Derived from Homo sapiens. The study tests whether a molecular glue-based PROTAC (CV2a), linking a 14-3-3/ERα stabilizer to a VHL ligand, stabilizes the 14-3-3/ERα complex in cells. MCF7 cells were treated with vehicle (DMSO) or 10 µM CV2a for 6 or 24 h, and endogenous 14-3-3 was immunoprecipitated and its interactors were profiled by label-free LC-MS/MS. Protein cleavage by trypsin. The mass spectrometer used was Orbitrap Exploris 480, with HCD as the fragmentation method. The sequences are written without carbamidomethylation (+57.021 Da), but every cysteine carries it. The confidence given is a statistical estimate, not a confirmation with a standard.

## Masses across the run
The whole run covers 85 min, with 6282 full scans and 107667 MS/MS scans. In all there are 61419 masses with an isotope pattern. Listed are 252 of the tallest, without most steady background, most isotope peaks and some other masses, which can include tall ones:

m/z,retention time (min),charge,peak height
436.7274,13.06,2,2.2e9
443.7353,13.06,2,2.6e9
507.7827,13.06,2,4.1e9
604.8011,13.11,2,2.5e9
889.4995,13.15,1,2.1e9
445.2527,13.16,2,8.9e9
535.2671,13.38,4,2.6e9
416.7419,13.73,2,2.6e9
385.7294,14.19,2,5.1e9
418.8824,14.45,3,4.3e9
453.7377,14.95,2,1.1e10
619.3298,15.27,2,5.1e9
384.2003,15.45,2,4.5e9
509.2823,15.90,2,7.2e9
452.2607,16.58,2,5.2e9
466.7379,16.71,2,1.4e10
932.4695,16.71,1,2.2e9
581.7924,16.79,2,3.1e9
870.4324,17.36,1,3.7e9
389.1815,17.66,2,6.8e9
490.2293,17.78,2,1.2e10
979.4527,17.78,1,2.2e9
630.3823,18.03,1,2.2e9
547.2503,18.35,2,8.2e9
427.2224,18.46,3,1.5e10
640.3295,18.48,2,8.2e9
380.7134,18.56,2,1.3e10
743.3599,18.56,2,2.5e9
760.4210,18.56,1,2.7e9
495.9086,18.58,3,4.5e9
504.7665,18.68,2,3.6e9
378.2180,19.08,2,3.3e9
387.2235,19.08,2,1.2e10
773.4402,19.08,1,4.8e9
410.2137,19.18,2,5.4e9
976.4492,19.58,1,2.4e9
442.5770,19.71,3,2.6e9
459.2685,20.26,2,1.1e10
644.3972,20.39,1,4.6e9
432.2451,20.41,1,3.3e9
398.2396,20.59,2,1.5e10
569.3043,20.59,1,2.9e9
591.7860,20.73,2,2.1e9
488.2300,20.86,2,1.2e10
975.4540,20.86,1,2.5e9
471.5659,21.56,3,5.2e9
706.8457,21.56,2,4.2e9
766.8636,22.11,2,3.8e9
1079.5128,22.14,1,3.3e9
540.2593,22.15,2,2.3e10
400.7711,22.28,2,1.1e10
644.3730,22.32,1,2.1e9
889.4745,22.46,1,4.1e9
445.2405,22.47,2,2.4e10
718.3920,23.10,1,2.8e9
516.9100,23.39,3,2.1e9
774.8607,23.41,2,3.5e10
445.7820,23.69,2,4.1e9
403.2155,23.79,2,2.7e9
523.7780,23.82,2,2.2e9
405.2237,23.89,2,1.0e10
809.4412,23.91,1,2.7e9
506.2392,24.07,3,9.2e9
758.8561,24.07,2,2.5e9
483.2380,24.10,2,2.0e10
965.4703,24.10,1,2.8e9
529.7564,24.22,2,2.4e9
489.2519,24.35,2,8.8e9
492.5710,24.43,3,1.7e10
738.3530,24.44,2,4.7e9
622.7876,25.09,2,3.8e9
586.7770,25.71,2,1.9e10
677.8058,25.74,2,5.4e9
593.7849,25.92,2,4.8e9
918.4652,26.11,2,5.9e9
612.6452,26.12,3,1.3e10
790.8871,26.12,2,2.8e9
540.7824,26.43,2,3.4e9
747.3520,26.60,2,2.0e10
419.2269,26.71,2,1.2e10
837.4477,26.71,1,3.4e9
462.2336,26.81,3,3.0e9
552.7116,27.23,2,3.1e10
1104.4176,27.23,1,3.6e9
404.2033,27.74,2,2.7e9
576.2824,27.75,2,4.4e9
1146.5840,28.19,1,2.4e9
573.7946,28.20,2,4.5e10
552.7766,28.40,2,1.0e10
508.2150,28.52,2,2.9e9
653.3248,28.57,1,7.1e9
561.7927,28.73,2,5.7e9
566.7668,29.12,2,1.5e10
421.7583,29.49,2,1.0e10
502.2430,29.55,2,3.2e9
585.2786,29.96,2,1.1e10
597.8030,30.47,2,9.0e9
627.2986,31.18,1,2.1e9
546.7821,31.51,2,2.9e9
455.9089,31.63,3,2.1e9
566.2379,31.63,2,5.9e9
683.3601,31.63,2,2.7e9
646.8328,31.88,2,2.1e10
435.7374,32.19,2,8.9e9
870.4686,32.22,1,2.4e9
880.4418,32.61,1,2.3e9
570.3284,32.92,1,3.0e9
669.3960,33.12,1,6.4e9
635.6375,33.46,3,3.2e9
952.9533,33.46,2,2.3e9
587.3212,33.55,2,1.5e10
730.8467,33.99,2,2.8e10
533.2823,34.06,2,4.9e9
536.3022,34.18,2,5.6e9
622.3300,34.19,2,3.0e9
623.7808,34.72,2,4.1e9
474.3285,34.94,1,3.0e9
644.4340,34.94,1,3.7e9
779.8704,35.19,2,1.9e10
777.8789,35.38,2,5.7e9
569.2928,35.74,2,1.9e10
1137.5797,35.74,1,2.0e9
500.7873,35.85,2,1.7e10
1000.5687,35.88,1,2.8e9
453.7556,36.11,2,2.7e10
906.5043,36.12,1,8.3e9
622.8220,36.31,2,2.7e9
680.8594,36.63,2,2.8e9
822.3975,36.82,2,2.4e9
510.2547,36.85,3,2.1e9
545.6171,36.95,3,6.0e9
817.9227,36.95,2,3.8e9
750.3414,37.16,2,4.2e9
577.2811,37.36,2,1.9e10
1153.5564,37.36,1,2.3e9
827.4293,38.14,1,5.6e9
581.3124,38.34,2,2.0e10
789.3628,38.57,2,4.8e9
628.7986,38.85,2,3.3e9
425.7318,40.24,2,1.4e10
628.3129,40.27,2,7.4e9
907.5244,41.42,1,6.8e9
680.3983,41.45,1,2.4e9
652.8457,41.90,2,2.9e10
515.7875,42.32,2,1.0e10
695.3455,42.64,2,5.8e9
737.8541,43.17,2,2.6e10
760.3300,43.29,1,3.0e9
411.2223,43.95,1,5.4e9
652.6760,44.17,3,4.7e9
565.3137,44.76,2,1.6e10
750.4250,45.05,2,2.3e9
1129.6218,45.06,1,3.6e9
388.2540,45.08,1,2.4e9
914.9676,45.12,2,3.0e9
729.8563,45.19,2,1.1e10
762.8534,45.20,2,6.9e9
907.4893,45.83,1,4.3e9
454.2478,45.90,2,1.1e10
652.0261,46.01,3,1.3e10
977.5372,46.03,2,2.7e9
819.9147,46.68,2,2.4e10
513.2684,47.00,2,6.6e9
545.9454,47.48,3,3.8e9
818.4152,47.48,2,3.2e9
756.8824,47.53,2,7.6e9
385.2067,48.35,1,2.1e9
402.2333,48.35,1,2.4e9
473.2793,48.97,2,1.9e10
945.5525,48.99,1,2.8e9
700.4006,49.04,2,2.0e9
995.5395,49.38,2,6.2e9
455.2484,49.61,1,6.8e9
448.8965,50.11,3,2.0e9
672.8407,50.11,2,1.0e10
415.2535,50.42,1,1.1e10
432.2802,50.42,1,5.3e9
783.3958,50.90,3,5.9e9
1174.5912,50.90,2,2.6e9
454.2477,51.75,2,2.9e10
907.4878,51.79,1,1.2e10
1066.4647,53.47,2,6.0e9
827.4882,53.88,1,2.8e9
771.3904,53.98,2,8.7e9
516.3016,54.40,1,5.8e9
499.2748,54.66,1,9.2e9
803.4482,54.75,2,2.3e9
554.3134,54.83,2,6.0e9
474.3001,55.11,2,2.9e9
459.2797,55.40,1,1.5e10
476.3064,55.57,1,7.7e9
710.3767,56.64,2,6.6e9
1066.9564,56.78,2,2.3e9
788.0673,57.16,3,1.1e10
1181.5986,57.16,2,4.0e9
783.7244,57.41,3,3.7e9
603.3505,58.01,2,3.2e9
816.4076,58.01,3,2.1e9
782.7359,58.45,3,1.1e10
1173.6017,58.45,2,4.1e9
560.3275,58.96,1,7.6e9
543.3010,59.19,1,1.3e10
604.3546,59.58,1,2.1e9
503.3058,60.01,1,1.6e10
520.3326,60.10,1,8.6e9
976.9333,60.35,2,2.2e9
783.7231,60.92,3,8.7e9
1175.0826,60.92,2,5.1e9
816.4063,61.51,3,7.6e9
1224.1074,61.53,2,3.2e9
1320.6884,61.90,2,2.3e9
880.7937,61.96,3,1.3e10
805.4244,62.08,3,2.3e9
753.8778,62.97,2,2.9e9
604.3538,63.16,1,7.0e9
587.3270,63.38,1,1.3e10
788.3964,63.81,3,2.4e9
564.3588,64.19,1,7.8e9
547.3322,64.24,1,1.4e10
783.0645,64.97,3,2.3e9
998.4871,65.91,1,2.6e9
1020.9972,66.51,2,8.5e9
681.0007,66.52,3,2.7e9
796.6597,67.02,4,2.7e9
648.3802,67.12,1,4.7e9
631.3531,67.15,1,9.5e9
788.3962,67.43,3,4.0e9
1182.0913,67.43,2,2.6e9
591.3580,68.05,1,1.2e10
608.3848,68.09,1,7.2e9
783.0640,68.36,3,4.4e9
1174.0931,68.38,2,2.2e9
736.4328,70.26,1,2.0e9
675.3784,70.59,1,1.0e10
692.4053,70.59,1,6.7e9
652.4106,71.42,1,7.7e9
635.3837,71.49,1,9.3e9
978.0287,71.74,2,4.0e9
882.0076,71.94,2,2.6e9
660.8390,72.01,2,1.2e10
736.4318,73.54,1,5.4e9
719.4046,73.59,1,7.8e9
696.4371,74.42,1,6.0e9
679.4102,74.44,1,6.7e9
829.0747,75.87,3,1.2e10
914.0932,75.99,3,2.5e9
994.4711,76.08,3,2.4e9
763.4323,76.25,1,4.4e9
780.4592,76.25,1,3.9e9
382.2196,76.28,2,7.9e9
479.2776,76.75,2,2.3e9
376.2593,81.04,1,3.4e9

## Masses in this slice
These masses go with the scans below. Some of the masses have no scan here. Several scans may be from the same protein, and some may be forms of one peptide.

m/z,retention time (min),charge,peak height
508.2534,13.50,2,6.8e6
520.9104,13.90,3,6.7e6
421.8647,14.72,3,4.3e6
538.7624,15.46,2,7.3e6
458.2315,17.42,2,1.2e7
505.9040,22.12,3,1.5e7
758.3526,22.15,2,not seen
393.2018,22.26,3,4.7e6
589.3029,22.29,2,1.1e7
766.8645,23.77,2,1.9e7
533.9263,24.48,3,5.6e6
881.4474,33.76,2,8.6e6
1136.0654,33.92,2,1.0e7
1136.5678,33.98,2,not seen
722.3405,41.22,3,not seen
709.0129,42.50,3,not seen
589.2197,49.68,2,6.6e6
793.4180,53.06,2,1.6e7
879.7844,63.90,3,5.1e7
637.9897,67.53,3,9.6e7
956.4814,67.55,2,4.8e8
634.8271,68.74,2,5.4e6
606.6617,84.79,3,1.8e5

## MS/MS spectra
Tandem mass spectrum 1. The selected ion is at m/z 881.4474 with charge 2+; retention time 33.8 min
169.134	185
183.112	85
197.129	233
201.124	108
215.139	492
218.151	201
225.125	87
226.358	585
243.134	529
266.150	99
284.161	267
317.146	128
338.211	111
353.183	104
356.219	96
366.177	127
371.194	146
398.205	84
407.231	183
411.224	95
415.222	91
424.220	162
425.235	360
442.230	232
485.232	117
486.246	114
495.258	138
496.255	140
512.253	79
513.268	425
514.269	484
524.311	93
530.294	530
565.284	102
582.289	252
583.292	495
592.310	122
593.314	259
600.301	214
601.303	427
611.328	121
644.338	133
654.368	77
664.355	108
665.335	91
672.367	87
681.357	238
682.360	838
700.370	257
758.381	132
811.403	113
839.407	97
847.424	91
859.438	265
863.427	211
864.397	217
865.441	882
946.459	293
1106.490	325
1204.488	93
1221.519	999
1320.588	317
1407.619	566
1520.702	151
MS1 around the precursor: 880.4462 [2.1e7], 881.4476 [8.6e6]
What it could be: unidentified

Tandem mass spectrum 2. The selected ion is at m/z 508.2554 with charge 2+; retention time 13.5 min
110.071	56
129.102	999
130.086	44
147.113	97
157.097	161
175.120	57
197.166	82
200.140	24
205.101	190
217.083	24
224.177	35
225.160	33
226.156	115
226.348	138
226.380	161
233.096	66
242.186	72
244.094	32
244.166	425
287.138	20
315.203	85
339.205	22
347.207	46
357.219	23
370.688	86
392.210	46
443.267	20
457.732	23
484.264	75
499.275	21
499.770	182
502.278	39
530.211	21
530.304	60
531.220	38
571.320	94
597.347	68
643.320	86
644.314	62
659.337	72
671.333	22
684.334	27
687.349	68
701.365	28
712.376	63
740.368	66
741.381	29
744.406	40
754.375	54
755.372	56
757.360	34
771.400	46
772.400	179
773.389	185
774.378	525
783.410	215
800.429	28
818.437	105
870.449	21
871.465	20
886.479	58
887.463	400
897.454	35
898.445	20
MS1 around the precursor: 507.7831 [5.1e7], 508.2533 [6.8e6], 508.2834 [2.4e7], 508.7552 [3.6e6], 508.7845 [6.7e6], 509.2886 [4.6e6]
What it could be:
- TMADLHTAR | fairly confident, 90%
From: Tax1-binding protein 1 (TAX1BP1, Q86VP1)
Fragment assignments:
* 175.120 = y1
* 347.207 = y3
* 484.264 = y4
* 597.347 = y5
* 712.376 = y6
* 783.410 = y7
* 392.210 = y7²⁺
* 457.732 = y8²⁺
* 233.096 = b2
* 205.101 = a2
* 110.071 = immonium H

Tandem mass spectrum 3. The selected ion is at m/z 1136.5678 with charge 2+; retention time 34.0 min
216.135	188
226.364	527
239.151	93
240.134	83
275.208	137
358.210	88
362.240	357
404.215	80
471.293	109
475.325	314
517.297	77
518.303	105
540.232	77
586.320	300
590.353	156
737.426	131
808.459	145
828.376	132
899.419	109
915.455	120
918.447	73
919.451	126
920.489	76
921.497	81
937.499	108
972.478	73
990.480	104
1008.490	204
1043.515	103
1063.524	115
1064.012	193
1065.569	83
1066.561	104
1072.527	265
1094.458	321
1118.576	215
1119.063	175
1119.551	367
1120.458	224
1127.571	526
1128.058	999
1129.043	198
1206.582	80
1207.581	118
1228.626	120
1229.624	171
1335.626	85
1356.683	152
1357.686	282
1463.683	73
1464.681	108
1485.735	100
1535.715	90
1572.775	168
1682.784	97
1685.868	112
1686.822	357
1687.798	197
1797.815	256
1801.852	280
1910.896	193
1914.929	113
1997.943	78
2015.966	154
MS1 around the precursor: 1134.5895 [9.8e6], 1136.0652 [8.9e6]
What it could be:
- KQTIDNSQGAYQ[Deamidated]EAFDISKK | fairly confident, 90%
From: 14-3-3 protein theta (YWHAQ, P27348)
Fragment assignments:
* 275.208 = y2
* 362.240 = y3
* 475.325 = y4
* 590.353 = y5
* 737.426 = y6
* 808.459 = y7
* 937.499 = y8
* 1066.561 = y9
* 1229.624 = y10
* 1357.686 = y12
* 1485.735 = y13
* 1572.775 = y14
* 1686.822 = y15
* 1801.852 = y16
* 1914.929 = y17
* 2015.966 = y18
* 1008.490 = y18²⁺
* 1072.527 = y19²⁺
* 358.210 = b3
* 471.293 = b4
* 586.320 = b5
* 915.455 = b8
* 972.478 = b9
* 1043.515 = b10
* 1206.582 = b11
* 1335.626 = b12
* 1464.681 = b13
* 1535.715 = b14
* 1682.784 = b15
* 1797.815 = b16
* 899.419 = b16²⁺
* 1910.896 = b17
* 1997.943 = b18
* 1063.524 = b19²⁺
* 920.489 = y8-NH3
* 1064.012 = y19-NH3²⁺
* 239.151 = b2-H2O
* 240.134 = b2-NH3
* 990.480 = b18-H2O²⁺
* 1127.571 = p-H2O²⁺
* 1128.058 = p-NH3²⁺
* 216.135 = internal SK
* 921.497 = y8-NH3 isotope
* 1207.581 = b11 isotope

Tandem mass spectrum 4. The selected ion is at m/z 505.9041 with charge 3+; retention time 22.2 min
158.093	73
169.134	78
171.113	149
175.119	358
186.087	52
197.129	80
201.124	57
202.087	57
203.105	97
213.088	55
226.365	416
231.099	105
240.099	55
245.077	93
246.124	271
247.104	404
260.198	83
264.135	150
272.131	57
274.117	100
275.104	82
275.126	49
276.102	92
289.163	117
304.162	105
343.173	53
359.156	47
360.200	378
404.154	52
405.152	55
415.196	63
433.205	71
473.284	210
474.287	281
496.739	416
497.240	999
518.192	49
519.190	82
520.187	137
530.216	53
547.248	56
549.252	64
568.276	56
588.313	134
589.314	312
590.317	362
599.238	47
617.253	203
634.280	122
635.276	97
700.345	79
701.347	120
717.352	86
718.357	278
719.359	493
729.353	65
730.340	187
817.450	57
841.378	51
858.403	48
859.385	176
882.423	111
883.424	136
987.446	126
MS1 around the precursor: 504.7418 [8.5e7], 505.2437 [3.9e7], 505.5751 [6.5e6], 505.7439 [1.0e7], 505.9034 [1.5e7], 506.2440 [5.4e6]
What it could be: no peptide assigned

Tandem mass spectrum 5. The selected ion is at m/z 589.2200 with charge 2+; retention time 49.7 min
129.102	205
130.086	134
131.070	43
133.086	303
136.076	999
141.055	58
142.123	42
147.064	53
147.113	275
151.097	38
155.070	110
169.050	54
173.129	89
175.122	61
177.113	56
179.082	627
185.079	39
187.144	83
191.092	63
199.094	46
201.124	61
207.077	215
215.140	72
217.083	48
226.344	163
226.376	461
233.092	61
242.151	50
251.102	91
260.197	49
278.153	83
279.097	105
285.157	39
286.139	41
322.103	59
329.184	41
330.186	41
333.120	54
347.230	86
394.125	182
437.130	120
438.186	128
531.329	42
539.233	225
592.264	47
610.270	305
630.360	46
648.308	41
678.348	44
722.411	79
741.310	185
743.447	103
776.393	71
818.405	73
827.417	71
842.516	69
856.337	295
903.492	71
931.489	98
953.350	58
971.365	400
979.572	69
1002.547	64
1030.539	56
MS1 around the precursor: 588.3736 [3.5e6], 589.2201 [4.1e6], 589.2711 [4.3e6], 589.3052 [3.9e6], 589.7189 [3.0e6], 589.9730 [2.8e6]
What it could be:
- [Carbamyl]-YDDMATCMK | fairly confident, 85%
From: 14-3-3 protein theta (YWHAQ, P27348)
Fragment assignments:
* 147.113 = y1
* 278.153 = y2
* 438.186 = y3
* 539.233 = y4
* 610.270 = y5
* 741.310 = y6
* 856.337 = y7
* 971.365 = y8
* 207.077 = b1
* 322.103 = b2
* 437.130 = b3
* 129.102 = y1-H2O
* 130.086 = y1-NH3
* 592.264 = y5-H2O
* 953.350 = y8-H2O
* 179.082 = a1
* 333.120 = internal ATC
* 136.076 = immonium Y

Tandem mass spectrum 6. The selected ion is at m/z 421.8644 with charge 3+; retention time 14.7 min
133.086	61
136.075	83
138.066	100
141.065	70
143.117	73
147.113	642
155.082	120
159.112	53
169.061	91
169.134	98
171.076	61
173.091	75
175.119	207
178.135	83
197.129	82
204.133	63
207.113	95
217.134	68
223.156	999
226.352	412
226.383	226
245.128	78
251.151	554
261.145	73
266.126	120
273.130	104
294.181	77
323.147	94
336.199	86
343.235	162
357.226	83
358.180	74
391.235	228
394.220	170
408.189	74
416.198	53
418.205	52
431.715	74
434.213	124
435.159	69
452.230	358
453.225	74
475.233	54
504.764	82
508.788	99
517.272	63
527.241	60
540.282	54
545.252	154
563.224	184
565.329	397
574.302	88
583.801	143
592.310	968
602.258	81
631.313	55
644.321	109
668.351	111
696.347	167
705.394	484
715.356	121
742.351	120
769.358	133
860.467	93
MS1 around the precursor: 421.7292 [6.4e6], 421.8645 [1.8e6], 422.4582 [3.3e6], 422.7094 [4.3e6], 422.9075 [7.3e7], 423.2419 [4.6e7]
What it could be:
- QGESFAVHTCK | confident, 99%
From: WD repeat-containing protein 20 (WDR20, Q8TBZ3)
Fragment assignments:
* 147.113 = y1
* 408.189 = y3
* 545.252 = y4
* 273.130 = y4²⁺
* 644.321 = y5
* 715.356 = y6
* 358.180 = y6²⁺
* 431.715 = y7²⁺
* 475.233 = y8²⁺
* 527.241 = y4-H2O
* 169.061 = b2-NH3
* 602.258 = b6-H2O

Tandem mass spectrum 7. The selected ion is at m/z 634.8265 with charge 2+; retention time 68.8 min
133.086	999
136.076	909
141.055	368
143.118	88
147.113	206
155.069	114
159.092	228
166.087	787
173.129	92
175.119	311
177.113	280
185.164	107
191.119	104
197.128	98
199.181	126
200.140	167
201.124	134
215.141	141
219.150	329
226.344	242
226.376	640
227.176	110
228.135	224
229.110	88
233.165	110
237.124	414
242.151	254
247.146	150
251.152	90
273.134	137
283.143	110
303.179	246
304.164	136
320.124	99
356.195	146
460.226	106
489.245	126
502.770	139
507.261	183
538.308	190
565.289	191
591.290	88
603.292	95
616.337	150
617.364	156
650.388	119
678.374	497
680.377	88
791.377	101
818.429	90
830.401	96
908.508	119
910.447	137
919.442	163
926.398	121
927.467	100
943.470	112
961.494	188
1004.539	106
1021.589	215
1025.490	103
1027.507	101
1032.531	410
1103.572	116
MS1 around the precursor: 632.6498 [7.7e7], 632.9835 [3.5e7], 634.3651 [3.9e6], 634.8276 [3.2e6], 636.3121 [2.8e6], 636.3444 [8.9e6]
What it could be:
- LQWHLPEGAAF | confident, 99%
From: Unconventional myosin-XIX (MYO19, Q96H55)
Fragment assignments:
* 166.087 = y1
* 237.124 = y2
* 1027.507 = y9
* 242.151 = b2
* 565.289 = b4
* 678.374 = b5
* 961.494 = b8
* 1032.531 = b9
* 1103.572 = b10
* 1004.539 = a9
* 159.092 = immonium W

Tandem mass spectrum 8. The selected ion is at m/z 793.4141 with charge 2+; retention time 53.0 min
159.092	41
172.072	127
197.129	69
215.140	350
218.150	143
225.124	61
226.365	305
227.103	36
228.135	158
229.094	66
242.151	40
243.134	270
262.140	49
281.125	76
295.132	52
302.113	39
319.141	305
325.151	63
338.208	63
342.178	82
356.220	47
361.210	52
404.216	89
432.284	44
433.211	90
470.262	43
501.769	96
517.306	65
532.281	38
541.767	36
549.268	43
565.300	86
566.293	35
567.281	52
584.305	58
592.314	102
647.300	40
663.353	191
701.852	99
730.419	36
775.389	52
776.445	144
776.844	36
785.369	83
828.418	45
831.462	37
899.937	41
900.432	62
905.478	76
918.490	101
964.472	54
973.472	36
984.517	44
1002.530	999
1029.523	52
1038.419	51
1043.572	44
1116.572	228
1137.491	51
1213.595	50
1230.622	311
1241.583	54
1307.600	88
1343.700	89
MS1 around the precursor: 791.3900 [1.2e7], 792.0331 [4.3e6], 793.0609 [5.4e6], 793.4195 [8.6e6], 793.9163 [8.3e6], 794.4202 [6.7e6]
What it could be:
- EILNNPELACTLAK | confident, 99%
From: 14-3-3 protein theta (YWHAQ, P27348)
Fragment assignments:
* 218.150 = y2
* 432.284 = y4
* 592.314 = y5
* 663.353 = y6
* 905.478 = y8
* 1002.530 = y9
* 501.769 = y9²⁺
* 1116.572 = y10
* 1230.622 = y11
* 1343.700 = y12
* 243.134 = b2
* 356.220 = b3
* 470.262 = b4
* 584.305 = b5
* 984.517 = y9-H2O
* 1213.595 = y11-NH3
* 225.124 = b2-H2O
* 338.208 = b3-H2O
* 566.293 = b5-H2O
* 567.281 = b5-NH3
* 215.140 = a2
* 227.103 = internal PE
* 228.135 = internal LN
* 229.094 = internal NN
* 342.178 = internal LNN

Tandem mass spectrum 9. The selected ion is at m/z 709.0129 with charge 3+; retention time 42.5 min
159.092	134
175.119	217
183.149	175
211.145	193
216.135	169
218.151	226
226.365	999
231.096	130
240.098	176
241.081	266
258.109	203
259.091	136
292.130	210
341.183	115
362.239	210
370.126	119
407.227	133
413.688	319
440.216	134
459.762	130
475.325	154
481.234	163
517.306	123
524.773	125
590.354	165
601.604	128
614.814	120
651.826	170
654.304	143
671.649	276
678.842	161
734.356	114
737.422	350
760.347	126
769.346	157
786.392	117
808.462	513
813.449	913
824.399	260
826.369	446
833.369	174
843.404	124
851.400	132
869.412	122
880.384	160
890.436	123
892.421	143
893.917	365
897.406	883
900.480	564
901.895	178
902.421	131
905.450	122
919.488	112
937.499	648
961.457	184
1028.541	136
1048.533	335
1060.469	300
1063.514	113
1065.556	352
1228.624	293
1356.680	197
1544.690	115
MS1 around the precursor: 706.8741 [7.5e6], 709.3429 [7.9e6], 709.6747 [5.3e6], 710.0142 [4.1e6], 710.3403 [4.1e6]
Against scan 3, the neutral mass is about 147.10 Da lighter. The peaks in common include that scan's y3, y4, y5, y6, y7 and y8.
What it could be:
- QT[Dehydrated]IDNSQGAYQEAFDISKK | tentative, 50%
- QTID[Dehydrated]NSQGAYQEAFDISKK | doubtful, 35%
From: 14-3-3 protein theta (YWHAQ, P27348)
Fragment assignments for the leading candidate:
* 362.239 = y3
* 475.325 = y4
* 590.354 = y5
* 737.422 = y6
* 808.462 = y7
* 937.499 = y8
* 1065.556 = y9
* 1228.624 = y10
* 614.814 = y10²⁺
* 1356.680 = y12
* 678.842 = y12²⁺
* 786.392 = y14²⁺
* 843.404 = y15²⁺
* 440.216 = b4
* 769.346 = b7
* 826.369 = b8
* 897.406 = b9
* 1060.469 = b10
* 919.488 = y8-H2O
* 1048.533 = y9-NH3
* 524.773 = y9-NH3²⁺
* 734.356 = y13-NH3²⁺
* 892.421 = y16-NH3²⁺
* 880.384 = b9-NH3
* 869.412 = a9
* 216.135 = internal SK
* 240.098 = internal QE-H2O
* 258.109 = internal QE
* 292.130 = internal YQ

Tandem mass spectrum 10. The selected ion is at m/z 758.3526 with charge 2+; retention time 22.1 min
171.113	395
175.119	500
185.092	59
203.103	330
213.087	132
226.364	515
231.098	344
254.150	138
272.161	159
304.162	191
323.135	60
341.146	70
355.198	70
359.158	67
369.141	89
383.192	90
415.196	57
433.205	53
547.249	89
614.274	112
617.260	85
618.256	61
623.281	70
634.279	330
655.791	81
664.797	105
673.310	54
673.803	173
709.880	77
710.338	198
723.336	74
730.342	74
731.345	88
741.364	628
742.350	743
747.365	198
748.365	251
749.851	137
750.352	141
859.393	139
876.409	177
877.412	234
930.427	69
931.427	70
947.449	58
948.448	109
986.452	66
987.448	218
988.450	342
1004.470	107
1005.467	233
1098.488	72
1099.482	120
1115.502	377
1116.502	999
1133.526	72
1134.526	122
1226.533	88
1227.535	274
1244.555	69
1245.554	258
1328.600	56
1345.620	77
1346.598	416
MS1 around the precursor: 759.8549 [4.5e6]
What it could be:
- AVTEQ[Ammonia-loss]GAELSNEER | leaning, 75%
From: 14-3-3 protein theta (YWHAQ, P27348), if the peptide is right
Fragment assignments:
* 175.119 = y1
* 304.162 = y2
* 433.205 = y3
* 547.249 = y4
* 634.279 = y5
* 747.365 = y6
* 876.409 = y7
* 947.449 = y8
* 1004.470 = y9
* 1115.502 = y10
* 1244.555 = y11
* 171.113 = b2
* 272.161 = b3
* 415.196 = y3-H2O
* 617.260 = y5-NH3
* 730.342 = y6-NH3
* 930.427 = y8-NH3
* 986.452 = y9-H2O
* 987.448 = y9-NH3
* 1226.533 = y11-H2O
* 254.150 = b3-H2O
* 383.192 = b4-H2O
* 369.141 = internal EQ[Ammonia-loss]GA
* 931.427 = y8-NH3 isotope

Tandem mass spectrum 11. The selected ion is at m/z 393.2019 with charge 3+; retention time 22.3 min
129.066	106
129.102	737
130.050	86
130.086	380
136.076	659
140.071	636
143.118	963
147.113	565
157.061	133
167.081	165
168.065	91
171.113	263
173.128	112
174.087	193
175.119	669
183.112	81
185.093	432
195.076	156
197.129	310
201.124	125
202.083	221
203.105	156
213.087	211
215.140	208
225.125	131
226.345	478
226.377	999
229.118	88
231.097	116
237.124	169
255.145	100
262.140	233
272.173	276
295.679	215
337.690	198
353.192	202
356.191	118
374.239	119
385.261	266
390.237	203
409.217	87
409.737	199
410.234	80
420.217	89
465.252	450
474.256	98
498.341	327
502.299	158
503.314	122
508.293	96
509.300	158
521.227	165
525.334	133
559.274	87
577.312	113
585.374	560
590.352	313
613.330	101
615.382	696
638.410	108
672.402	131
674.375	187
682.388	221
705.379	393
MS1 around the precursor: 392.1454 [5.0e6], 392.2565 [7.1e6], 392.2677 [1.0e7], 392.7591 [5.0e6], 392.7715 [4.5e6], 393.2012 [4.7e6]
What it could be:
- ETELDSLKDK | confident, 99%
From: Tax1-binding protein 1 (TAX1BP1, Q86VP1)
Fragment assignments:
* 147.113 = y1
* 262.140 = y2
* 390.237 = y3
* 503.314 = y4
* 590.352 = y5
* 295.679 = y5²⁺
* 705.379 = y6
* 353.192 = y6²⁺
* 409.737 = y7²⁺
* 474.256 = y8²⁺
* 231.097 = b2
* 129.102 = y1-H2O
* 130.086 = y1-NH3
* 465.252 = y8-H2O²⁺
* 213.087 = b2-H2O
* 203.105 = a2

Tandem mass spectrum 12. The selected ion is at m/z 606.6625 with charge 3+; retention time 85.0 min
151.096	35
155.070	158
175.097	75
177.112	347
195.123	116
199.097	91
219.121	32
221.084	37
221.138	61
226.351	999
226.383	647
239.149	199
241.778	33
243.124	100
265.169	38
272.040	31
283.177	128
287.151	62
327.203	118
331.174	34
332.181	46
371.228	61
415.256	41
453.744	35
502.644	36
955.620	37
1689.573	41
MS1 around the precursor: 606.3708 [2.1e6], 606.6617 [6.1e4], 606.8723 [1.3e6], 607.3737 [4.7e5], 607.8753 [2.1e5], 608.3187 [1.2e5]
What it could be: unknown

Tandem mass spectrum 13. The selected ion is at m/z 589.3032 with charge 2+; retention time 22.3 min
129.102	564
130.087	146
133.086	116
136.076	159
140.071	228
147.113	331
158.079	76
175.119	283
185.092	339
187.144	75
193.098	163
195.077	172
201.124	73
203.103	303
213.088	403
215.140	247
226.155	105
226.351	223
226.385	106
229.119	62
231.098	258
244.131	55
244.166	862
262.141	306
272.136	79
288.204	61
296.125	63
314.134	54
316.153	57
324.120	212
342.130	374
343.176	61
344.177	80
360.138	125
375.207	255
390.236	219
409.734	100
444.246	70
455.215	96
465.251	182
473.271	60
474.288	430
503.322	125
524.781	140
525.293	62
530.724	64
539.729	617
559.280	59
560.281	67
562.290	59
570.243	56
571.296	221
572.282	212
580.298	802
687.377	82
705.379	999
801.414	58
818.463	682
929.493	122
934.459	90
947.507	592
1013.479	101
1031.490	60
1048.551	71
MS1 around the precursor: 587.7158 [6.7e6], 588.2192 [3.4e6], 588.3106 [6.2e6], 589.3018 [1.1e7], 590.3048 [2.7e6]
Same neutral mass as scan 11, in a different charge state and at about the same time. The peaks in common include that scan's b2, y1, y2, y3, y4, y6 and y7²⁺.
What it could be:
- ETELDSLKDK | confident, 99%
From: Tax1-binding protein 1 (TAX1BP1, Q86VP1)
Fragment assignments:
* 147.113 = y1
* 262.141 = y2
* 390.236 = y3
* 503.322 = y4
* 705.379 = y6
* 818.463 = y7
* 409.734 = y7²⁺
* 947.507 = y8
* 1048.551 = y9
* 524.781 = y9²⁺
* 231.098 = b2
* 360.138 = b3
* 1031.490 = b9
* 129.102 = y1-H2O
* 130.087 = y1-NH3
* 244.131 = y2-H2O
* 929.493 = y8-H2O
* 465.251 = y8-H2O²⁺
* 213.088 = b2-H2O
* 342.130 = b3-H2O
* 455.215 = b4-H2O
* 570.243 = b5-H2O
* 1013.479 = b9-H2O
* 203.103 = a2
* 580.298 = p-H2O²⁺
* 201.124 = internal SL
* 229.119 = internal LD
* 316.153 = internal LDS
* 444.246 = internal DSLK

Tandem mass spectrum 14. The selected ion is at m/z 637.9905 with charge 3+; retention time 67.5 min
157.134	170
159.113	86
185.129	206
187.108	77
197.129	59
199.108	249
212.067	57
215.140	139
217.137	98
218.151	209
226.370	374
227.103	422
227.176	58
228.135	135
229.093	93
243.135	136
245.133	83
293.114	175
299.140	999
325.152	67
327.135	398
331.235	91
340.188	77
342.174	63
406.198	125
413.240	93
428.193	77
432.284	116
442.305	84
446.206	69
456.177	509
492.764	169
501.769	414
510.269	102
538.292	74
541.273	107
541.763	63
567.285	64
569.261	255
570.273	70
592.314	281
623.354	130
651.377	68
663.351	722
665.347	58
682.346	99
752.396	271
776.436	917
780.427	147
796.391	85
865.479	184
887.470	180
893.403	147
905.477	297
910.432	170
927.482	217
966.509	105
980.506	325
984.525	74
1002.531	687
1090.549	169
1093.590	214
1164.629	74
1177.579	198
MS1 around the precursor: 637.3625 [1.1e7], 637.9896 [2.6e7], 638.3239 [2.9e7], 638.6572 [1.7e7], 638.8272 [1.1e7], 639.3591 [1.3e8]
Against scan 8, this peptide measures about 326.14 Da heavier. Shared peaks include that scan's y2, y4, y5, y6, y8, y9 and y9²⁺. Shifted by that mass: scan 8's b2 to 569.261 (b4 here), b3 to 682.346 (b5 here), b4 to 796.391 (b6 here), b5 to 910.432 (b7 here).
What it could be:
- YYEILNNPELACTLAK | confident, 99%
From: 14-3-3 protein theta (YWHAQ, P27348)
Fragment assignments:
* 218.151 = y2
* 331.235 = y3
* 432.284 = y4
* 592.314 = y5
* 663.351 = y6
* 776.436 = y7
* 905.477 = y8
* 1002.531 = y9
* 501.769 = y9²⁺
* 327.135 = b2
* 456.177 = b3
* 569.261 = b4
* 682.346 = b5
* 796.391 = b6
* 910.432 = b7
* 887.470 = y8-H2O
* 984.525 = y9-H2O
* 492.764 = y9-H2O²⁺
* 893.403 = b7-NH3
* 299.140 = a2
* 157.134 = internal LA-CO
* 185.129 = internal LA
* 197.129 = internal TL-H2O
* 199.108 = internal PE-CO
* 215.140 = internal TL
* 227.103 = internal PE
* 227.176 = internal IL
* 228.135 = internal LN
* 229.093 = internal NN
* 243.135 = internal EI
* 293.114 = internal YE
* 340.188 = internal PEL
* 406.198 = internal YEI
* 446.206 = internal LACT

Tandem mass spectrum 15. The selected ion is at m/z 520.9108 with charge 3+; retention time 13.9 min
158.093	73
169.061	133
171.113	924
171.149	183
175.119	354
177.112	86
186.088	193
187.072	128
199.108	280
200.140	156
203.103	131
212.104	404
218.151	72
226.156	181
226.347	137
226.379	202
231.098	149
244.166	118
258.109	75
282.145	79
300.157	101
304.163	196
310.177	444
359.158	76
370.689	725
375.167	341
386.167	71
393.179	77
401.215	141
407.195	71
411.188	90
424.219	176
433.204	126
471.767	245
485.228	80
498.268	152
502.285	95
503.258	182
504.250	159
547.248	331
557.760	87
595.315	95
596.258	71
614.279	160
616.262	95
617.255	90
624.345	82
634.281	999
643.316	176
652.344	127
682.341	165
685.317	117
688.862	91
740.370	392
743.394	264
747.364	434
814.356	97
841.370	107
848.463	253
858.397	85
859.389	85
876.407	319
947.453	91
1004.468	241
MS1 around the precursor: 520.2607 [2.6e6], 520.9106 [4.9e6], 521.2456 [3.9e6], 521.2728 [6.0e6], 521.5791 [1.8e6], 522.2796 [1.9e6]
What it could be:
- [Formyl]-AVTEQGAELSNEER | tentative, 55%
- AVT[Formyl]EQGAELSNEER | doubtful, 35%
From: 14-3-3 protein theta (YWHAQ, P27348)
Fragment assignments for the leading candidate:
* 175.119 = y1
* 304.163 = y2
* 433.204 = y3
* 547.248 = y4
* 634.281 = y5
* 747.364 = y6
* 876.407 = y7
* 947.453 = y8
* 1004.468 = y9
* 199.108 = b2
* 300.157 = b3
* 614.279 = b6
* 685.317 = b7
* 814.356 = b8
* 158.093 = y1-NH3
* 617.255 = y5-NH3
* 858.397 = y7-H2O
* 859.389 = y7-NH3
* 557.760 = y10-H2O²⁺
* 282.145 = b3-H2O
* 411.188 = b4-H2O
* 171.113 = a2
* 186.088 = internal QG
* 203.103 = internal TE-CO
* 231.098 = internal TE
* 258.109 = internal EQ
* 359.158 = internal TEQ
* 386.167 = internal EQGA

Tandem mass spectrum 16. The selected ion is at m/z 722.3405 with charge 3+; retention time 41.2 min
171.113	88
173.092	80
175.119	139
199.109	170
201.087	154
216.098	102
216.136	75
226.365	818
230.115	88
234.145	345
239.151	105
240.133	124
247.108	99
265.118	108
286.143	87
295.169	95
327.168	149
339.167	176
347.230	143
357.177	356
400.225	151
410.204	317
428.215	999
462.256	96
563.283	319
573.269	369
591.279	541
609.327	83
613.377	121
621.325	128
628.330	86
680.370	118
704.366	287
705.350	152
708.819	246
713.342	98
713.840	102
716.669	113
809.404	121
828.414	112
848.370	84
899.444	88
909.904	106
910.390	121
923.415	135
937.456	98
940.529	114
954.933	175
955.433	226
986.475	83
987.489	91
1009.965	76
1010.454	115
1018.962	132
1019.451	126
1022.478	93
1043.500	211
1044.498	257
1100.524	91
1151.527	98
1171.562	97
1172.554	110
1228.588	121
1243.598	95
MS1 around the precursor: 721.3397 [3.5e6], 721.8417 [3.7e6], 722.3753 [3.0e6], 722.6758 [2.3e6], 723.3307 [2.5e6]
Compared with scan 3, this peptide measures about 107.12 Da lighter. Shifted by that mass, divided by the ion's charge: that scan's b19²⁺ to 1009.965 (b18²⁺ here), y18²⁺ to 954.933 (y17²⁺ here), y19²⁺ to 1018.962 (y18²⁺ here).
What it could be:
- KQTIDNSQGAYQEAFDISK, carrying a sodium ion in place of a proton (+21.982 Da) at an undetermined site | fairly confident, 90%
From: 14-3-3 protein theta (YWHAQ, P27348)
Fragment assignments:
* 234.145 = y2
* 347.230 = y3
* 462.256 = y4
* 609.327 = y5
* 680.370 = y6
* 809.404 = y7
* 937.456 = y8
* 1100.524 = y9
* 1171.562 = y10
* 1228.588 = y11
* 954.933 = y17²⁺
* 1018.962 = y18²⁺
* 909.904 = b16²⁺
* 1009.965 = b18²⁺
* 216.136 = y2-H2O
* 713.342 = y13-H2O²⁺
* 1010.454 = y18-NH3²⁺
* 239.151 = b2-H2O
* 240.133 = b2-NH3
* 591.279 = b5-NH3
* 716.669 = p-NH3³⁺
* 713.840 = y13-H2O²⁺ isotope
* 955.433 = y17²⁺ isotope

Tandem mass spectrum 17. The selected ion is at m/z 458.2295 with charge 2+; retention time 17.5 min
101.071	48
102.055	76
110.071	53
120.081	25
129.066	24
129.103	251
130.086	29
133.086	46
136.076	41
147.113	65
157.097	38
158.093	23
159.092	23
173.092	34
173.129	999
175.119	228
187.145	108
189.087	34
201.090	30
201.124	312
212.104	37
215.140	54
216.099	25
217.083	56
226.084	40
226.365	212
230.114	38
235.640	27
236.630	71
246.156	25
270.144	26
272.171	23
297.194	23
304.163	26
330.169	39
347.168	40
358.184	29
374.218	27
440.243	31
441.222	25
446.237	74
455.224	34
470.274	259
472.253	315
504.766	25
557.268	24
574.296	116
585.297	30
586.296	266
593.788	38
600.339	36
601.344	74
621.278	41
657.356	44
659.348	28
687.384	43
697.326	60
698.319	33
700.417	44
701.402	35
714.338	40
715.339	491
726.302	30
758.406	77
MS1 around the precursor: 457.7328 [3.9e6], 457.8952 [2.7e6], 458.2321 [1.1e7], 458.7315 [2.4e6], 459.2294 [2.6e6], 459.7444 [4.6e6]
What it could be:
- SLENPAER | confident, 99%
From: Tax1-binding protein 1 (TAX1BP1, Q86VP1)
Fragment assignments:
* 175.119 = y1
* 304.163 = y2
* 472.253 = y4
* 236.630 = y4²⁺
* 586.296 = y5
* 715.339 = y6
* 201.124 = b2
* 330.169 = b3
* 158.093 = y1-NH3
* 455.224 = y4-NH3
* 697.326 = y6-H2O
* 698.319 = y6-NH3
* 173.129 = a2
* 173.092 = internal AE-CO
* 201.090 = internal AE
* 212.104 = internal NP
* 102.055 = immonium E

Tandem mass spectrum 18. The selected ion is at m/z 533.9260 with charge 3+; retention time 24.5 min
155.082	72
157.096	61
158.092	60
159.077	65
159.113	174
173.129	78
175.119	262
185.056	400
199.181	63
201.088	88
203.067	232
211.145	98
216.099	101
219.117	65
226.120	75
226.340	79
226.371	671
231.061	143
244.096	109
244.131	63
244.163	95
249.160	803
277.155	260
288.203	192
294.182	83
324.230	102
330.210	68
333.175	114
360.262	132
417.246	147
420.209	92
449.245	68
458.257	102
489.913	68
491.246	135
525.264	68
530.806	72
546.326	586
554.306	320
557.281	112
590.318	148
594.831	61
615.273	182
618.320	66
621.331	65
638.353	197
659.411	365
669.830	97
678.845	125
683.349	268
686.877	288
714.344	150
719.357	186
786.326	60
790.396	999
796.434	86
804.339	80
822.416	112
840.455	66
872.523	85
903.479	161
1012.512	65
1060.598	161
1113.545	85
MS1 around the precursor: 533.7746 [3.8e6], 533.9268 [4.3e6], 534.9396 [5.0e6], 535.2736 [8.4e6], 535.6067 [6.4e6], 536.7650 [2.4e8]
What it could be:
- DQDKTDTLEHELR | confident, 99%
From: Tax1-binding protein 1 (TAX1BP1, Q86VP1)
Fragment assignments:
* 175.119 = y1
* 288.203 = y2
* 417.246 = y3
* 554.306 = y4
* 683.349 = y5
* 796.434 = y6
* 449.245 = y7²⁺
* 1012.512 = y8
* 1113.545 = y9
* 557.281 = y9²⁺
* 621.331 = y10²⁺
* 678.845 = y11²⁺
* 244.096 = b2
* 804.339 = b7
* 158.092 = y1-NH3
* 333.175 = y5-H2O²⁺
* 669.830 = y11-H2O²⁺
* 786.326 = b7-H2O
* 216.099 = a2

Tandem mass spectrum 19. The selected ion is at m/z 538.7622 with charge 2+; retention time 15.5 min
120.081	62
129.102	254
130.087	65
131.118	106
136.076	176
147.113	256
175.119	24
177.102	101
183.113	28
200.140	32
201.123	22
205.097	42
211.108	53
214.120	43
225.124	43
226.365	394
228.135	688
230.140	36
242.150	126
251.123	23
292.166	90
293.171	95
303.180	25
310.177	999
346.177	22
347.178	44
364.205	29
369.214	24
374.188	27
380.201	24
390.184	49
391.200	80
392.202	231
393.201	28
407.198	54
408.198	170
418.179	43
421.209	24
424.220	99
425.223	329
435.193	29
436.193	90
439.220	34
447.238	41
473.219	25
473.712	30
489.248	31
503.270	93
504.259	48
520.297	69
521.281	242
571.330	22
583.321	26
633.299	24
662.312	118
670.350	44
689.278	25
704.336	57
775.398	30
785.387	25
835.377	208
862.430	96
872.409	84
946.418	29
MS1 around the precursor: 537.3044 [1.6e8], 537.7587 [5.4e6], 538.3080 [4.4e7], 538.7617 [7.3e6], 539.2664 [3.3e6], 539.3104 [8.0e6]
What it could be:
- LQMAADHYK | confident, 99%
From: Tax1-binding protein 1 (TAX1BP1, Q86VP1)
Fragment assignments:
* 147.113 = y1
* 310.177 = y2
* 447.238 = y3
* 633.299 = y5
* 704.336 = y6
* 835.377 = y7
* 242.150 = b2
* 129.102 = y1-H2O
* 130.087 = y1-NH3
* 292.166 = y2-H2O
* 946.418 = y8-NH3
* 473.219 = y8-H2O²⁺
* 473.712 = y8-NH3²⁺
* 225.124 = b2-NH3
* 136.076 = immonium Y

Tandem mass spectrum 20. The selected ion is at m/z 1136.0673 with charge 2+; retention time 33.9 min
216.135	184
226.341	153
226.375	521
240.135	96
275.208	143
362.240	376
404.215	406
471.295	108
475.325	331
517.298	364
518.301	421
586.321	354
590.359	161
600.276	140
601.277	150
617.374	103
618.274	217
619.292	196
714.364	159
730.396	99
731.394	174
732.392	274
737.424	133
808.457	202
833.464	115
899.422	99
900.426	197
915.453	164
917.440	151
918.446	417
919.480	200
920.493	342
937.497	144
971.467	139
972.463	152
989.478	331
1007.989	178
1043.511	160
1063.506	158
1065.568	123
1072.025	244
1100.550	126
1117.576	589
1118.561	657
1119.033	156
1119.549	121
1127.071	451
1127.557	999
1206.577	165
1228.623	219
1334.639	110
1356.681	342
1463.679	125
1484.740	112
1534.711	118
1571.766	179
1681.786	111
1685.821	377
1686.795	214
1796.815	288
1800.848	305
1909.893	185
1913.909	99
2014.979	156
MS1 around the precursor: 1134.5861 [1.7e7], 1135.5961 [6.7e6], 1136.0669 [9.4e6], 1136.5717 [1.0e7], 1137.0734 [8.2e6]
Compared with scan 3, the neutral mass is about 1.00 Da lighter. Recurring here: scan 3's b11, y2, y3, y4, y5, y6, y7 and y8. Moved by the same mass: that scan's b12 to 1334.639, b13 to 1463.679, b14 to 1534.711, b15 to 1681.786, b16 to 1796.815.
What it could be:
- KQTIDNSQGAYQEAFDISKK | confident, 99%
From: 14-3-3 protein theta (YWHAQ, P27348)
Fragment assignments:
* 275.208 = y2
* 362.240 = y3
* 475.325 = y4
* 590.359 = y5
* 737.424 = y6
* 808.457 = y7
* 937.497 = y8
* 1065.568 = y9
* 1228.623 = y10
* 1356.681 = y12
* 1484.740 = y13
* 1571.766 = y14
* 1685.821 = y15
* 1800.848 = y16
* 1913.909 = y17
* 2014.979 = y18
* 1007.989 = y18²⁺
* 1072.025 = y19²⁺
* 471.295 = b4
* 586.321 = b5
* 915.453 = b8
* 972.463 = b9
* 1043.511 = b10
* 1206.577 = b11
* 1334.639 = b12
* 1463.679 = b13
* 1534.711 = b14
* 1681.786 = b15
* 1796.815 = b16
* 1909.893 = b17
* 919.480 = y8-H2O
* 1063.506 = y19-NH3²⁺
* 240.135 = b2-NH3
* 1127.071 = p-H2O²⁺
* 1127.557 = p-NH3²⁺
* 216.135 = internal SK

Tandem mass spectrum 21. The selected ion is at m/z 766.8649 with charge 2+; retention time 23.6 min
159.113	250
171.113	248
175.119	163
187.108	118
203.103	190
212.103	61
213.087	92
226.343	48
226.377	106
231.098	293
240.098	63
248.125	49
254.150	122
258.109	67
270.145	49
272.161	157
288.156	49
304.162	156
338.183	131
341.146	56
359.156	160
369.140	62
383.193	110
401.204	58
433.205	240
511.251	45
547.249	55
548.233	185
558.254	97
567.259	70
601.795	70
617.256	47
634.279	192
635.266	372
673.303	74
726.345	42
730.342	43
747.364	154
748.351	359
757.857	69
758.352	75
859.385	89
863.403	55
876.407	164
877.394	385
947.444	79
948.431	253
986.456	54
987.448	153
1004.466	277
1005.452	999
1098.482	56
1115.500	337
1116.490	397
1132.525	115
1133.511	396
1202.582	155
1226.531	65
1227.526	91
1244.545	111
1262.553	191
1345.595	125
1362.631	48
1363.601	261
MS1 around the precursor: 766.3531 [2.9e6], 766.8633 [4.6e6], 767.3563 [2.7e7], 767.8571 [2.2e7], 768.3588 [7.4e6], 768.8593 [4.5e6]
What it could be:
- AVTEQGAELSNEER | confident, 99%
From: 14-3-3 protein theta (YWHAQ, P27348)
Fragment assignments:
* 175.119 = y1
* 304.162 = y2
* 433.205 = y3
* 547.249 = y4
* 634.279 = y5
* 747.364 = y6
* 876.407 = y7
* 947.444 = y8
* 1004.466 = y9
* 1132.525 = y10
* 171.113 = b2
* 272.161 = b3
* 401.204 = b4
* 617.256 = y5-NH3
* 730.342 = y6-NH3
* 859.385 = y7-NH3
* 986.456 = y9-H2O
* 987.448 = y9-NH3
* 1115.500 = y10-NH3
* 558.254 = y10-NH3²⁺
* 1244.545 = y11-NH3
* 1345.595 = y12-NH3
* 673.303 = y12-NH3²⁺
* 254.150 = b3-H2O
* 383.193 = b4-H2O
* 511.251 = b5-H2O
* 757.857 = p-H2O²⁺
* 758.352 = p-NH3²⁺
* 240.098 = internal GAE-H2O
* 258.109 = internal GAE
* 341.146 = internal TEQ-H2O
* 359.156 = internal TEQ

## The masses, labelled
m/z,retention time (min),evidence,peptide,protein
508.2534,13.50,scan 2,TMADLHTAR,TAX1BP1
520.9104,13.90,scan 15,[Formyl]-AVTEQGAELSNEER (site uncertain),YWHAQ
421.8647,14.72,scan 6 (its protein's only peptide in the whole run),QGESFAVHTCK,WDR20 (rests on one peptide)
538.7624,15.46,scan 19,LQMAADHYK,TAX1BP1
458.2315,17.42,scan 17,SLENPAER,TAX1BP1
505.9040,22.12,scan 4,unassigned,-
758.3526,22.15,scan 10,AVTEQ[Ammonia-loss]GAELSNEER (uncertain),"YWHAQ, if the peptide is right"
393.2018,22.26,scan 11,ETELDSLKDK,TAX1BP1
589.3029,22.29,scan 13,ETELDSLKDK,TAX1BP1
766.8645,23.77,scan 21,AVTEQGAELSNEER,YWHAQ
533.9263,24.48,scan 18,DQDKTDTLEHELR,TAX1BP1
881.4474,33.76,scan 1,unassigned,-
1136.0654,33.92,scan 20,KQTIDNSQGAYQEAFDISKK,YWHAQ
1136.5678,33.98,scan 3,KQTIDNSQGAYQ[Deamidated]EAFDISKK,YWHAQ
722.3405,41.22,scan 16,"KQTIDNSQGAYQEAFDISK and a sodium ion in place of a proton (+21.982 Da), position not fixed by the fragments",YWHAQ
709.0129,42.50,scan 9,QT[Dehydrated]IDNSQGAYQEAFDISKK (site uncertain),YWHAQ
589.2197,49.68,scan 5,[Carbamyl]-YDDMATCMK,YWHAQ
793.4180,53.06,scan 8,EILNNPELACTLAK,YWHAQ
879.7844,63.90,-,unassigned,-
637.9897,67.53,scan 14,YYEILNNPELACTLAK,YWHAQ
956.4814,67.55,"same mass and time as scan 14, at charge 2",YYEILNNPELACTLAK,YWHAQ
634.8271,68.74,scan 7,LQWHLPEGAAF,MYO19
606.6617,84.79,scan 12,unassigned,-

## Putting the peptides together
- Scans 2, 11, 13, 17, 18 and 19: 5 peptides of Tax1-binding protein 1 (TAX1BP1, Q86VP1). These scans cover residues 249-258, 387-395, 420-432, 442-450 and 593-600 of its 789 residues.
- Scans 3, 5, 8, 9, 14, 15, 16, 20 and 21: 7 peptides of 14-3-3 protein theta (YWHAQ, P27348). These scans cover residues 19-41, 139-158 and 178-193 of its 245 residues. Scan 10 may belong here too.